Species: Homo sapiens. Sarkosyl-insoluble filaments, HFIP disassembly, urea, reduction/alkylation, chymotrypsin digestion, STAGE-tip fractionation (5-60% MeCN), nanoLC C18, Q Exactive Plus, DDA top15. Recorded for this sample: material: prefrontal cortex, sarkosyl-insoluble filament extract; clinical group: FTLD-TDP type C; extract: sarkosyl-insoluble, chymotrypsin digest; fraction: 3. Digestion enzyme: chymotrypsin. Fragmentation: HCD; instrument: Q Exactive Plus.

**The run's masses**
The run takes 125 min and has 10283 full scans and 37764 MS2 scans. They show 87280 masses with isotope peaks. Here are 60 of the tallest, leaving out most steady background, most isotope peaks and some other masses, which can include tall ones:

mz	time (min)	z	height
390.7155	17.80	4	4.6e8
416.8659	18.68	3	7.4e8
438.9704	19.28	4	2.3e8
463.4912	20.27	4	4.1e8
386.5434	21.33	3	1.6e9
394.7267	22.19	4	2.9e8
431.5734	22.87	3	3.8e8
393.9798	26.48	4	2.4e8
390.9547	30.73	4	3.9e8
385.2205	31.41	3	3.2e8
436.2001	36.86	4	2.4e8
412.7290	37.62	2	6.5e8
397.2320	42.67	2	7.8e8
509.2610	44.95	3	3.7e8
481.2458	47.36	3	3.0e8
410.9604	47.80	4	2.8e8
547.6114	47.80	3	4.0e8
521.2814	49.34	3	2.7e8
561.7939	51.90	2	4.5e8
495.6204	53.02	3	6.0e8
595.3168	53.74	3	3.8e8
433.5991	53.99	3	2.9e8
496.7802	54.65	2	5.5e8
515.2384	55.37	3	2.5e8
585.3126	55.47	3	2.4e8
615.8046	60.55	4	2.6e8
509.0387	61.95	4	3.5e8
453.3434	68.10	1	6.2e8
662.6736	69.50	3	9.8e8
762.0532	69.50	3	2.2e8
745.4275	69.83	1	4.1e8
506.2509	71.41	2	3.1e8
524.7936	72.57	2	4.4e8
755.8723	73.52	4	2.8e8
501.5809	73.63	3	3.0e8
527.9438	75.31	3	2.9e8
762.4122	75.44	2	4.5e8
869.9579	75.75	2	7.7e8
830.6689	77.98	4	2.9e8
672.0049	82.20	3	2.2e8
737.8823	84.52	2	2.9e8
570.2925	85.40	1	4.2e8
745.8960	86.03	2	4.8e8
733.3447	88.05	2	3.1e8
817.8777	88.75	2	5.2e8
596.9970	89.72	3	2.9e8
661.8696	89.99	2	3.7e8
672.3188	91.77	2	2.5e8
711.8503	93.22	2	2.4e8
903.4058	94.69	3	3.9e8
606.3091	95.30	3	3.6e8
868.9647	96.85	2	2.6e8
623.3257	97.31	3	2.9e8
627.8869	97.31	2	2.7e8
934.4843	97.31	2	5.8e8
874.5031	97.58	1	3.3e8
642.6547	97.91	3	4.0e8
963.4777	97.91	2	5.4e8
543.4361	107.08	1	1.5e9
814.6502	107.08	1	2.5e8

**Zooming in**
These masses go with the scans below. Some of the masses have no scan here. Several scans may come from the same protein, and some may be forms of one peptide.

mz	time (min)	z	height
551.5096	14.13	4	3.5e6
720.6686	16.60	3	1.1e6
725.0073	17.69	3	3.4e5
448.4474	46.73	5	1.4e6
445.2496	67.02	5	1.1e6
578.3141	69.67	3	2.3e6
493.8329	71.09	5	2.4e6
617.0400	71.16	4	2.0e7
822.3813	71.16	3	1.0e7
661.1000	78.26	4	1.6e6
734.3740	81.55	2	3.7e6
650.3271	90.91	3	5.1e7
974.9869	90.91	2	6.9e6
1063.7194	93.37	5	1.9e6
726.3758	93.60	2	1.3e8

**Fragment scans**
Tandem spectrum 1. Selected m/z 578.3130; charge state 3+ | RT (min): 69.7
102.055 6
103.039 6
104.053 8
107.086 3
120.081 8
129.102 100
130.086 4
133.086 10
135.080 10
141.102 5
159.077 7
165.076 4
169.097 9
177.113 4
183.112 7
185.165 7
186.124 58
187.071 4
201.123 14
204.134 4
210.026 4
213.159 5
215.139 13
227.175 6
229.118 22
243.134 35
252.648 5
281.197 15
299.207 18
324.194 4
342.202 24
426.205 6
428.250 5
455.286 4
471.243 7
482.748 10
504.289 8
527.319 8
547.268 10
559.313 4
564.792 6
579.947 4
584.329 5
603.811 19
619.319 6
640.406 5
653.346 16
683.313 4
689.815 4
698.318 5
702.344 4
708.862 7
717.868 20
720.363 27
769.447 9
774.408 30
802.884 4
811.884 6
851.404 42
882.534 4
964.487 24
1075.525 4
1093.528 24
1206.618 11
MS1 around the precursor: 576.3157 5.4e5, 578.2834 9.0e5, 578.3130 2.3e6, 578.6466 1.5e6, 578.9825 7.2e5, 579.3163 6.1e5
ID: GKIEVIEIMTDRGSGK (firm, 99%)
Protein: Heterogeneous nuclear ribonucleoprotein A1 (HNRNPA1, P09651) (or a close relative)
Ion assignments:
102.06  imm. E
104.05  imm. M
129.10  y1-H2O
130.09  y1-NH3
141.10  b3-H2O²⁺
169.10  b2-NH3
185.17  internal VI-CO
186.12  b2
201.12  internal EV-CO
204.13  y2
213.16  internal VI
215.14  internal IE-CO
229.12  internal EV
243.13  internal IE
252.65  y5²⁺
281.20  b3-H2O
299.21  b3
324.19  internal IEV-H2O
342.20  internal IEV
426.21  y8²⁺
428.25  b4
455.29  internal IEVI
471.24  internal EVIE
482.75  y9²⁺
504.29  y5
527.32  b5
547.27  y10²⁺
603.81  y11²⁺
619.32  y6
640.41  b6
653.35  y12²⁺
708.86  y13-H2O²⁺
717.87  y13²⁺
720.36  y7
769.45  b7
774.41  y14²⁺
851.40  y8
882.53  b8
964.49  y9
1075.53  y10-H2O
1093.53  y10
1206.62  y11

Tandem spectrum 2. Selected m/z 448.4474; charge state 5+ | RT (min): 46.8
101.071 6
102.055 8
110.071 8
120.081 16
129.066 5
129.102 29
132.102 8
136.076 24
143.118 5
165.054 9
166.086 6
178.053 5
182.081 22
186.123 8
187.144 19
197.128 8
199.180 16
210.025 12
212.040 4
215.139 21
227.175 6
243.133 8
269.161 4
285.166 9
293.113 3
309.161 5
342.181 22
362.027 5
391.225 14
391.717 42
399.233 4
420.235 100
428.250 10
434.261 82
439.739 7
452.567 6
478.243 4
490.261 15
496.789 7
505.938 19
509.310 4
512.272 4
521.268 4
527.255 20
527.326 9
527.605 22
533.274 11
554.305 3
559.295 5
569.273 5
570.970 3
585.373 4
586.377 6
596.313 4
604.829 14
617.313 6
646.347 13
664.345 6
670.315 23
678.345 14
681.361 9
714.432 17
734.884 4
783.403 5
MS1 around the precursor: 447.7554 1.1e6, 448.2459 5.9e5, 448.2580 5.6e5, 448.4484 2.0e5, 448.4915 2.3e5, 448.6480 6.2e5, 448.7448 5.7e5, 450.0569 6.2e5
ID: GKIEVIEIM[Oxidation]TDRGSGKKRGF picked at isotope +1 (firm, 99%)
Protein: Heterogeneous nuclear ribonucleoprotein A1 (HNRNPA1, P09651) (or a close relative)
Ion assignments:
102.06  imm. E
120.08  imm. F
166.09  y1
186.12  b2
428.25  b4
452.57  y12³⁺
490.26  y13³⁺
496.79  y9²⁺
509.31  b5-H2O
533.27  y14³⁺
554.31  y10²⁺
570.97  y15³⁺
596.31  y11-NH3²⁺
604.83  y11²⁺
646.35  y12-CH4SO²⁺
678.35  y12²⁺
734.88  y13²⁺

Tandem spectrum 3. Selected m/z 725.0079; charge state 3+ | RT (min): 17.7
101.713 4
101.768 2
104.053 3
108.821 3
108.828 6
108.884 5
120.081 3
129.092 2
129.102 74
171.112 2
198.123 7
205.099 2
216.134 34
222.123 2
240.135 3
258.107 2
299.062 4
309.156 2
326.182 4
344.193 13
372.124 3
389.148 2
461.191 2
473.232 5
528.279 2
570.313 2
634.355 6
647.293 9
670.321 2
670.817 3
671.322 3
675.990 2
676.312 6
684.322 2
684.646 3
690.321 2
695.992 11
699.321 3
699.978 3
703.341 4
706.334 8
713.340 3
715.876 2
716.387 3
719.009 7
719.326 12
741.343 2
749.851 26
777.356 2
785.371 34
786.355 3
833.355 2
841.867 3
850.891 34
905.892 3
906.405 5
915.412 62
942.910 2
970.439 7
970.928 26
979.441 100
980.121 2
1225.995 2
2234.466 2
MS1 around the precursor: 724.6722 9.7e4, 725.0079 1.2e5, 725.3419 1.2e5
ID: SKQEMASASSSQRGR[Methyl]SGSGNF (speculative, 25%); or SKQEMASASSSQR[Methyl]GRSGSGNF (speculative, 10%)
Protein: Heterogeneous nuclear ribonucleoprotein A1 (HNRNPA1, P09651) (or a close relative), if the peptide is right
Ion assignments (top candidate):
104.05  imm. M
120.08  imm. F
198.12  b2-H2O
216.13  b2
258.11  internal QE
326.18  b3-H2O
344.19  b3
389.15  internal QEM
473.23  b4
670.82  y13²⁺
671.32  y13²⁺ isotope
695.99  y20³⁺
706.33  y14²⁺
719.01  prec-H2O³⁺
719.33  prec-NH3³⁺
741.34  y15-NH3²⁺
749.85  y15²⁺
777.36  y8-H2O
785.37  y16²⁺
850.89  y17²⁺
906.41  y18-H2O²⁺
915.41  y18²⁺
970.44  y19-H2O²⁺
970.93  y19-NH3²⁺
979.44  y19²⁺

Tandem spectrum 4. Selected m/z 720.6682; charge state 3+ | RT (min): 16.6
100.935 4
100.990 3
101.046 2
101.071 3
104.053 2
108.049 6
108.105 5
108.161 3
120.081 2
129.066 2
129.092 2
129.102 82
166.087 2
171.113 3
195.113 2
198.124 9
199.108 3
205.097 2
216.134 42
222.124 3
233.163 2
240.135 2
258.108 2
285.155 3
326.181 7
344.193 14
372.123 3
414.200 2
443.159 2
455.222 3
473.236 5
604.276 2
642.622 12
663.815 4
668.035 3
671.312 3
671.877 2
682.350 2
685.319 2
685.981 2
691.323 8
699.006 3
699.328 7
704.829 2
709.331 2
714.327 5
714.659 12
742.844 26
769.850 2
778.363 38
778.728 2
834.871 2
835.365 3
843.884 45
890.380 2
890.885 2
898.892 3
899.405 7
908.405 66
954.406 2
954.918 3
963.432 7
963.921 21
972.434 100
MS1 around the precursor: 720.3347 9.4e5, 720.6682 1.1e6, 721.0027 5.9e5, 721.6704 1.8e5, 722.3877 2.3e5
ID: SKQEMASASSSQRGRSGSGNF picked at isotope +1 (good, 90%)
Protein: Heterogeneous nuclear ribonucleoprotein A1 (HNRNPA1, P09651) (or a close relative)
Ion assignments:
101.07  imm. Q
104.05  imm. M
120.08  imm. F
166.09  y1
198.12  b2-H2O
199.11  b2-NH3
216.13  b2
258.11  internal QE
326.18  b3-H2O
344.19  b3
455.22  b4-H2O
473.24  b4
604.28  b5
663.82  y13²⁺
691.32  y20³⁺
699.33  y14²⁺
709.33  b14-H2O²⁺
714.33  prec-H2O³⁺
714.66  prec-NH3³⁺
742.84  y15²⁺
769.85  y16-NH3²⁺
778.36  y16²⁺
834.87  y17-H2O²⁺
835.37  y17-NH3²⁺
843.88  y17²⁺
899.41  y18-H2O²⁺
908.41  y18²⁺
963.43  y19-H2O²⁺
963.92  y19-NH3²⁺
972.43  y19²⁺

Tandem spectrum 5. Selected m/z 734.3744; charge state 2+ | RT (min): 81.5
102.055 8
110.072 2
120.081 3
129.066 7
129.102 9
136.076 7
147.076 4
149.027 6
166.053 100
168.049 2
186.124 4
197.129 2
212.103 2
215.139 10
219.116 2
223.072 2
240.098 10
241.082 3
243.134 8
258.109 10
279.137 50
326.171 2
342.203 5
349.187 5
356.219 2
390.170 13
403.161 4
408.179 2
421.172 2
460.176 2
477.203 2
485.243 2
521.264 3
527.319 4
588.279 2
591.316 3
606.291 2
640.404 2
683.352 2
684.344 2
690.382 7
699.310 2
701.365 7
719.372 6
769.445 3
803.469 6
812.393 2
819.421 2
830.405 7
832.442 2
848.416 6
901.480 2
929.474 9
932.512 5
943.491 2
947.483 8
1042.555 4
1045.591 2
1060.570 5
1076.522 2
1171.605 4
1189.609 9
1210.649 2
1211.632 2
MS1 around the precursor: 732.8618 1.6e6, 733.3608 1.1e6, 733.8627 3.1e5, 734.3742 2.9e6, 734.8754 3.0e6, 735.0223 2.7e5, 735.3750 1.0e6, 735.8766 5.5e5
ID: EQYGKIEVIEIM[Oxidation] (firm, 99%)
Protein: Heterogeneous nuclear ribonucleoprotein A1 (HNRNPA1, P09651) (or a close relative)
Ion assignments:
102.06  a1
136.08  imm. Y
166.05  y1
186.12  internal GK
215.14  y2-CH4SO
240.10  b2-H2O
241.08  b2-NH3
243.13  internal IE
258.11  b2
279.14  y2
342.20  internal IEV
349.19  internal YGK
356.22  internal IEI
390.17  y3-H2O
403.16  b3-H2O
408.18  y3
421.17  b3
521.26  y4
588.28  b5-H2O
606.29  b5
701.37  b6-H2O
719.37  b6
830.41  b7-H2O
848.42  b7
929.47  b8-H2O
947.48  b8
1042.56  b9-H2O
1060.57  b9
1171.61  b10-H2O
1189.61  b10
1210.65  y10

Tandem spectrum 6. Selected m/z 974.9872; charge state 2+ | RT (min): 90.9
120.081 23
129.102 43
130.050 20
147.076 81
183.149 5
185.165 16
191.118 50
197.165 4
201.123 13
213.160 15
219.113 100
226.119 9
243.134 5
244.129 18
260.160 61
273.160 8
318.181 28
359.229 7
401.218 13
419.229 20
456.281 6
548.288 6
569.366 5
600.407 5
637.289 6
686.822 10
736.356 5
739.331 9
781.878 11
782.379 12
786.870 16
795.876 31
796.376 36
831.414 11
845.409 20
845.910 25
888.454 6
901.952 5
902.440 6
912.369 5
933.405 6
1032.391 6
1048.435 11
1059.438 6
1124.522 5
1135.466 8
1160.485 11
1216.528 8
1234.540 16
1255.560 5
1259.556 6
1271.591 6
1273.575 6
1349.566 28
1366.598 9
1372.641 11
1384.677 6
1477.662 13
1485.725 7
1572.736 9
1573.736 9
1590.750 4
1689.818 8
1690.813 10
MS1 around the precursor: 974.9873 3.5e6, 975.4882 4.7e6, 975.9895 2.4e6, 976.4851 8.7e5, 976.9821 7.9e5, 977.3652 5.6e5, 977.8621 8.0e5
ID: AFVTFDDHDSVDKIVIQ (firm, 99%)
Protein: Heterogeneous nuclear ribonucleoprotein A1 (HNRNPA1, P09651) (or a close relative)
Ion assignments:
120.08  imm. F
130.05  y1-NH3
147.08  y1
185.17  internal IV-CO
191.12  a2
201.12  internal VT
213.16  internal IV
219.11  b2
243.13  y2-NH3
244.13  internal DK
260.16  y2
318.18  b3
359.23  y3
401.22  b4-H2O
419.23  b4
456.28  internal VDKI
548.29  b5-H2O
600.41  y5
739.33  b13²⁺
786.87  b14-H2O²⁺
795.88  b14²⁺
796.38  b14²⁺ isotope
845.41  b15²⁺
845.91  b15²⁺ isotope
901.95  b16²⁺
933.41  b8
1048.44  b9
1135.47  b10
1216.53  b11-H2O
1234.54  b11
1349.57  b12
1477.66  b13
1572.74  b14-H2O
1573.74  b14-H2O isotope
1590.75  b14
1689.82  b15
1690.81  b15 isotope

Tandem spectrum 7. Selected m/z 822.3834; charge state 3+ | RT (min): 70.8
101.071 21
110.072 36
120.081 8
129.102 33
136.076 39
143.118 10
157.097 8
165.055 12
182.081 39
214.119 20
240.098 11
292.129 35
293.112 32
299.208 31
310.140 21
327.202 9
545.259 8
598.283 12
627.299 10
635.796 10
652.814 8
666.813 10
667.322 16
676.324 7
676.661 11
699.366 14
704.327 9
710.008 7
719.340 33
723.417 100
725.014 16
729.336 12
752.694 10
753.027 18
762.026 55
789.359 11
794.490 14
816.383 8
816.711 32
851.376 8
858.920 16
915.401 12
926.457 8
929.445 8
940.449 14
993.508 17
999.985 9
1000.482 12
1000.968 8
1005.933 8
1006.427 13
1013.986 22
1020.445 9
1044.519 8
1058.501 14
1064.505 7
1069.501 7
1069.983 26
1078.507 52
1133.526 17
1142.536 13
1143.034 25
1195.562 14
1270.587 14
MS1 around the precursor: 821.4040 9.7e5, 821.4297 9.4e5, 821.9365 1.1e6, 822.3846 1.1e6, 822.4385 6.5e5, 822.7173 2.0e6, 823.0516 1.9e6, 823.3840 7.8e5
ID: VGGIKEDTEEHHLRDYFEQY (firm, 99%)
Protein: Heterogeneous nuclear ribonucleoprotein A1 (HNRNPA1, P09651) (or a close relative)
Ion assignments:
101.07  imm. Q
110.07  imm. H
120.08  imm. F
129.10  a2
136.08  imm. Y
157.10  b2
182.08  y1
214.12  b3
292.13  y2-H2O
293.11  y2-NH3
299.21  a4
310.14  y2
327.20  b4
598.28  b11²⁺
635.80  y9²⁺
666.81  b12²⁺
699.37  b7
704.33  y10²⁺
789.36  y19³⁺
816.38  prec-H2O³⁺
816.71  prec-NH3³⁺
858.92  b15²⁺
940.45  b16²⁺
1005.93  y15²⁺
1006.43  y15²⁺ isotope
1013.99  b17²⁺
1020.45  y7
1058.50  b10
1069.50  b18-H2O²⁺
1069.98  y16²⁺
1078.51  b18²⁺
1133.53  y8
1142.54  b19²⁺
1143.03  b19²⁺ isotope
1195.56  b11
1270.59  y9

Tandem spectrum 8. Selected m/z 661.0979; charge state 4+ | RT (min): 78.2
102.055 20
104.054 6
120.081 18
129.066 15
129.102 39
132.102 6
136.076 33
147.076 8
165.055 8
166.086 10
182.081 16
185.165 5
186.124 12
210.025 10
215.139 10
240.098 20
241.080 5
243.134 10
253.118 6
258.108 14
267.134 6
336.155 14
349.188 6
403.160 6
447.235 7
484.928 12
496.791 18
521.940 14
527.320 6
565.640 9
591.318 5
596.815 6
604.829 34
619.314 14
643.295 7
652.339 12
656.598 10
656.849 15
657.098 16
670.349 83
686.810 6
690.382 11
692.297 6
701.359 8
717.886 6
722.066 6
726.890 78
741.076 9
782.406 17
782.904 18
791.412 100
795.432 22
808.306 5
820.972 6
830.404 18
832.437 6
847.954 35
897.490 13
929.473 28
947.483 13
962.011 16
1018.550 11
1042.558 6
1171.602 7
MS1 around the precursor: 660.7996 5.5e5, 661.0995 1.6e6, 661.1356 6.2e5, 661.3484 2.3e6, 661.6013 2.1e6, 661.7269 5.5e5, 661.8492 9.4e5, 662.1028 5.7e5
ID: EQYGKIEVIEIMTDRGSGKKRGF (firm, 99%)
Protein: Heterogeneous nuclear ribonucleoprotein A1 (HNRNPA1, P09651) (or a close relative)
Ion assignments:
102.06  a1
104.05  imm. M
120.08  imm. F
136.08  imm. Y
166.09  y1
186.12  internal GK
215.14  internal IE-CO
240.10  b2-H2O
241.08  b2-NH3
243.13  internal IE
258.11  b2
349.19  internal YGK
403.16  b3-H2O
447.24  y12³⁺
484.93  y13³⁺
496.79  y9²⁺
565.64  y15³⁺
604.83  y11²⁺
656.60  prec-H2O⁴⁺
656.85  prec-NH3⁴⁺
657.10  prec-NH3⁴⁺ isotope
670.35  y12²⁺
701.36  b6-H2O
717.89  y13-H2O²⁺
722.07  y19³⁺
726.89  y13²⁺
741.08  y20³⁺
782.41  y14-H2O²⁺
782.90  y14-NH3²⁺
791.41  y14²⁺
795.43  y21³⁺
830.40  b7-H2O
847.95  y15²⁺
897.49  y16²⁺
929.47  b8-H2O
947.48  b8
962.01  y17²⁺
1018.55  y18²⁺
1042.56  b9-H2O
1171.60  b10-H2O

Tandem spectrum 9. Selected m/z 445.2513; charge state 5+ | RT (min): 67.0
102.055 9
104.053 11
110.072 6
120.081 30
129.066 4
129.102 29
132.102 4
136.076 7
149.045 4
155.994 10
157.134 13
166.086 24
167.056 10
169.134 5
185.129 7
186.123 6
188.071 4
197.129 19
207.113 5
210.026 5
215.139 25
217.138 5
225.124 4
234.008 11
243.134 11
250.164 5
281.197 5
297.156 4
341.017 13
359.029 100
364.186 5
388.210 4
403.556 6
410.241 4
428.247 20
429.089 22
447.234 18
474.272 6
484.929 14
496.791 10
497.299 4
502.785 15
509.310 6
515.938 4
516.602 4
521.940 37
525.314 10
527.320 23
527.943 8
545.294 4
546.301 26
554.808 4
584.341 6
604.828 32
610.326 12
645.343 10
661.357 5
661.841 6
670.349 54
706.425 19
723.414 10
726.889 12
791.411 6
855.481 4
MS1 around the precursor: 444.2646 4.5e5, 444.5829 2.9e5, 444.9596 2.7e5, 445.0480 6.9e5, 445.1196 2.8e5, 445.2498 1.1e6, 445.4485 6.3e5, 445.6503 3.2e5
ID: GKIEVIEIMTDRGSGKKRGF picked at isotope +1 (good, 90%)
Protein: Heterogeneous nuclear ribonucleoprotein A1 (HNRNPA1, P09651) (or a close relative)
Ion assignments:
102.06  imm. E
104.05  imm. M
120.08  imm. F
166.09  y1
186.12  b2
281.20  b3-H2O
403.56  y11³⁺
410.24  b4-H2O
428.25  b4
447.23  y12³⁺
484.93  y13³⁺
496.79  y9²⁺
509.31  b5-H2O
527.32  b5
527.94  y14³⁺
545.29  y10-H2O²⁺
604.83  y11²⁺
661.84  y12-NH3²⁺
670.35  y12²⁺
726.89  y13²⁺
791.41  y14²⁺

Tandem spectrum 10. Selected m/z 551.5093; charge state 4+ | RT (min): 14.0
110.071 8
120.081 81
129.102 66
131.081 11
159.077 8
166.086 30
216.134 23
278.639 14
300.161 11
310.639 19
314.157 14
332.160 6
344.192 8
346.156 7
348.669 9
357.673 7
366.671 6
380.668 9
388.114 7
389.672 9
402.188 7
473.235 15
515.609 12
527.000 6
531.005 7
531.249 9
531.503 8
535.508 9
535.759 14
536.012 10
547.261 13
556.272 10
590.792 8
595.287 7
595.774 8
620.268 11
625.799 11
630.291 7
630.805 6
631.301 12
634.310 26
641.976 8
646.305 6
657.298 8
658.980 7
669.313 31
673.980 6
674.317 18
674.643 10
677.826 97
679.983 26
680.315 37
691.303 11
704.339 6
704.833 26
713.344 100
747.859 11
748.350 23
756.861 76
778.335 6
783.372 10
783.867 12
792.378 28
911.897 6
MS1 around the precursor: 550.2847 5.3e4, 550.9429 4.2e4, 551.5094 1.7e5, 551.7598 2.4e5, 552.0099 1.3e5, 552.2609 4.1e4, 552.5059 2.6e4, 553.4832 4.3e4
ID: SKQEM[Oxidation]ASASSSQR[Dimethyl]GRSGSGNF (tentative, 40%); or SKQEM[Oxidation]ASASSSQRGR[Dimethyl]SGSGNF (tentative, 40%)
Protein: Heterogeneous nuclear ribonucleoprotein A1 (HNRNPA1, P09651) (or a close relative)
Ion assignments (top candidate):
120.08  imm. F
131.08  internal AS-CO
159.08  internal AS
166.09  y1
216.13  b2
310.64  b5²⁺
344.19  b3
346.16  b6²⁺
380.67  b7-H2O²⁺
389.67  b7²⁺
473.24  b4
535.51  prec-CH4SO⁴⁺
535.76  prec-CH4SO⁴⁺ isotope
536.01  prec-CH4SO⁴⁺ 2nd isotope
556.27  b5-CH4SO
590.79  y11²⁺
620.27  b5
625.80  y12-NH3²⁺
634.31  y12²⁺
669.31  y13-NH3²⁺
677.83  y13²⁺
679.98  b20³⁺
680.32  b20³⁺ isotope
691.30  b6
704.34  y14-H2O²⁺
704.83  y14-NH3²⁺
713.34  y14²⁺
747.86  y15-H2O²⁺
748.35  y15-NH3²⁺
756.86  y15²⁺
778.34  b7
783.37  y16-H2O²⁺
783.87  y16-NH3²⁺
792.38  y16²⁺

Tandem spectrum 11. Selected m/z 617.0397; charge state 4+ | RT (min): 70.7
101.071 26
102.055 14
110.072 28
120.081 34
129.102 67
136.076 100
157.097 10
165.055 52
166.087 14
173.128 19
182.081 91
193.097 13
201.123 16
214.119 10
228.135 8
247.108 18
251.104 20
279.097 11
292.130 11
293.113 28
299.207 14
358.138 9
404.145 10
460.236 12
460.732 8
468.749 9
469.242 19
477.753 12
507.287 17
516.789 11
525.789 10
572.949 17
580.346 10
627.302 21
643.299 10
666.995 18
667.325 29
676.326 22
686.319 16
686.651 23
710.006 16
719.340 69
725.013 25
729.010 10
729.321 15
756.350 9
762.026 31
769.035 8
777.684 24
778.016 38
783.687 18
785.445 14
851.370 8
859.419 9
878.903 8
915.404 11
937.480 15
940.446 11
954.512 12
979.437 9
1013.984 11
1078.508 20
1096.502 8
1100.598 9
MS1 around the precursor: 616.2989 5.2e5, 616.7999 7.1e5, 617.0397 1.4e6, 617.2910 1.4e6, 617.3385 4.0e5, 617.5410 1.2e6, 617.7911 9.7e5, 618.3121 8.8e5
Same neutral mass as scan 7, at another charge and at about the same time. Shared peaks include that scan's b2, b3, b16²⁺, b17²⁺, b18²⁺ and y1.
ID: VGGIKEDTEEHHLRDYFEQY (good, 90%)
Protein: Heterogeneous nuclear ribonucleoprotein A1 (HNRNPA1, P09651) (or a close relative)
Ion assignments:
101.07  imm. Q
102.06  imm. E
110.07  imm. H
120.08  imm. F
129.10  a2
136.08  imm. Y
157.10  b2
182.08  y1
214.12  b3
228.14  internal GGI
251.10  internal DY-CO
279.10  internal DY
292.13  y2-H2O
293.11  y2-NH3
299.21  internal GIK
572.95  b15³⁺
627.30  b16³⁺
676.33  b17³⁺
719.34  b18³⁺
762.03  b19³⁺
940.45  b16²⁺
1013.98  b17²⁺
1078.51  b18²⁺

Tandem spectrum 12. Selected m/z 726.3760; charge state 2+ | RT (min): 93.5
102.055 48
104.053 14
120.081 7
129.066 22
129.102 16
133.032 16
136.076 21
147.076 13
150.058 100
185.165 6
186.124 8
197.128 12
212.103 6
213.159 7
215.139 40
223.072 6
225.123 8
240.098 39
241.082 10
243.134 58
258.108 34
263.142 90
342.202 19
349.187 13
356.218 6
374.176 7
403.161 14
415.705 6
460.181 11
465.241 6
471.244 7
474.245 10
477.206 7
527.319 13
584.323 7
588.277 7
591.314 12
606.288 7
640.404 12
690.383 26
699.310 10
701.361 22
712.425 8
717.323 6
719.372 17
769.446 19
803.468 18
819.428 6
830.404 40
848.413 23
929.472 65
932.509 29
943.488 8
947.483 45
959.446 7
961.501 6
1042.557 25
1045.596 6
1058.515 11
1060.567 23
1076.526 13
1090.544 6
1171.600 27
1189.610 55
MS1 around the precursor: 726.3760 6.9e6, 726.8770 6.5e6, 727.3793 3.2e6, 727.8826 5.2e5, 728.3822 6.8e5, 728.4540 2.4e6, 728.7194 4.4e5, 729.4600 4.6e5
Compared with scan 5, the neutral mass is about 16.00 Da lighter. Recurring here: scan 5's b2, b5, b6, b7, b8, b9 and b10. Shifted by that mass: scan 5's y1 to 150.06, y2 to 263.14.
ID: EQYGKIEVIEIM (firm, 99%)
Protein: Heterogeneous nuclear ribonucleoprotein A1 (HNRNPA1, P09651) (or a close relative)
Ion assignments:
102.06  a1
104.05  imm. M
136.08  imm. Y
150.06  y1
185.17  internal VI-CO
186.12  internal GK
213.16  internal VI
215.14  internal IE-CO
225.12  internal IE-H2O
240.10  b2-H2O
241.08  b2-NH3
243.13  internal IE
258.11  b2
263.14  y2
342.20  internal IEV
349.19  internal YGK
356.22  internal IEI
374.18  y3-H2O
403.16  b3-H2O
415.71  b7-H2O²⁺
460.18  b4-H2O
465.24  b8-H2O²⁺
471.24  internal EVIE
474.25  b8²⁺
588.28  b5-H2O
606.29  b5
701.36  b6-H2O
719.37  b6
830.40  b7-H2O
848.41  b7
929.47  b8-H2O
947.48  b8
1042.56  b9-H2O
1060.57  b9
1171.60  b10-H2O
1189.61  b10

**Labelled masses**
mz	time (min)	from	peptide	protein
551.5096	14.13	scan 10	SKQEM[Oxidation]ASASSSQR[Dimethyl]GRSGSGNF (site uncertain)	HNRNPA1 (or a close relative)
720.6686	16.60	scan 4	SKQEMASASSSQRGRSGSGNF picked at isotope +1	HNRNPA1 (or a close relative)
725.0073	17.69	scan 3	SKQEMASASSSQRGR[Methyl]SGSGNF (only a guess)	HNRNPA1 (or a close relative), if the peptide is right
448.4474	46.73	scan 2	GKIEVIEIM[Oxidation]TDRGSGKKRGF picked at isotope +1	HNRNPA1 (or a close relative)
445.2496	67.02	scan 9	GKIEVIEIMTDRGSGKKRGF picked at isotope +1	HNRNPA1 (or a close relative)
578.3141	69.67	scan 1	GKIEVIEIMTDRGSGK	HNRNPA1 (or a close relative)
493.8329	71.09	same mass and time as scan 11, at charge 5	VGGIKEDTEEHHLRDYFEQY	HNRNPA1 (or a close relative)
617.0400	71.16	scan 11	VGGIKEDTEEHHLRDYFEQY	HNRNPA1 (or a close relative)
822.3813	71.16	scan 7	VGGIKEDTEEHHLRDYFEQY	HNRNPA1 (or a close relative)
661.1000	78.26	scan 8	EQYGKIEVIEIMTDRGSGKKRGF	HNRNPA1 (or a close relative)
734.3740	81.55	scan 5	EQYGKIEVIEIM[Oxidation]	HNRNPA1 (or a close relative)
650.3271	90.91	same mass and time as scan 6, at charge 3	AFVTFDDHDSVDKIVIQ	HNRNPA1 (or a close relative)
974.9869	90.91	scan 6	AFVTFDDHDSVDKIVIQ	HNRNPA1 (or a close relative)
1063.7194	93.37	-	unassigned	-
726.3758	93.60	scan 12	EQYGKIEVIEIM	HNRNPA1 (or a close relative)

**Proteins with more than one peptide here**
- Scans 1, 2, 4, 5, 6, 7, 8, 9, 10, 11 and 12: 7 peptides of Heterogeneous nuclear ribonucleoprotein A1 (HNRNPA1, P09651). These scans cover residues 109-165 and 182-202 of its 372 residues. Each could also come from a close relative. Scan 3 may belong here too.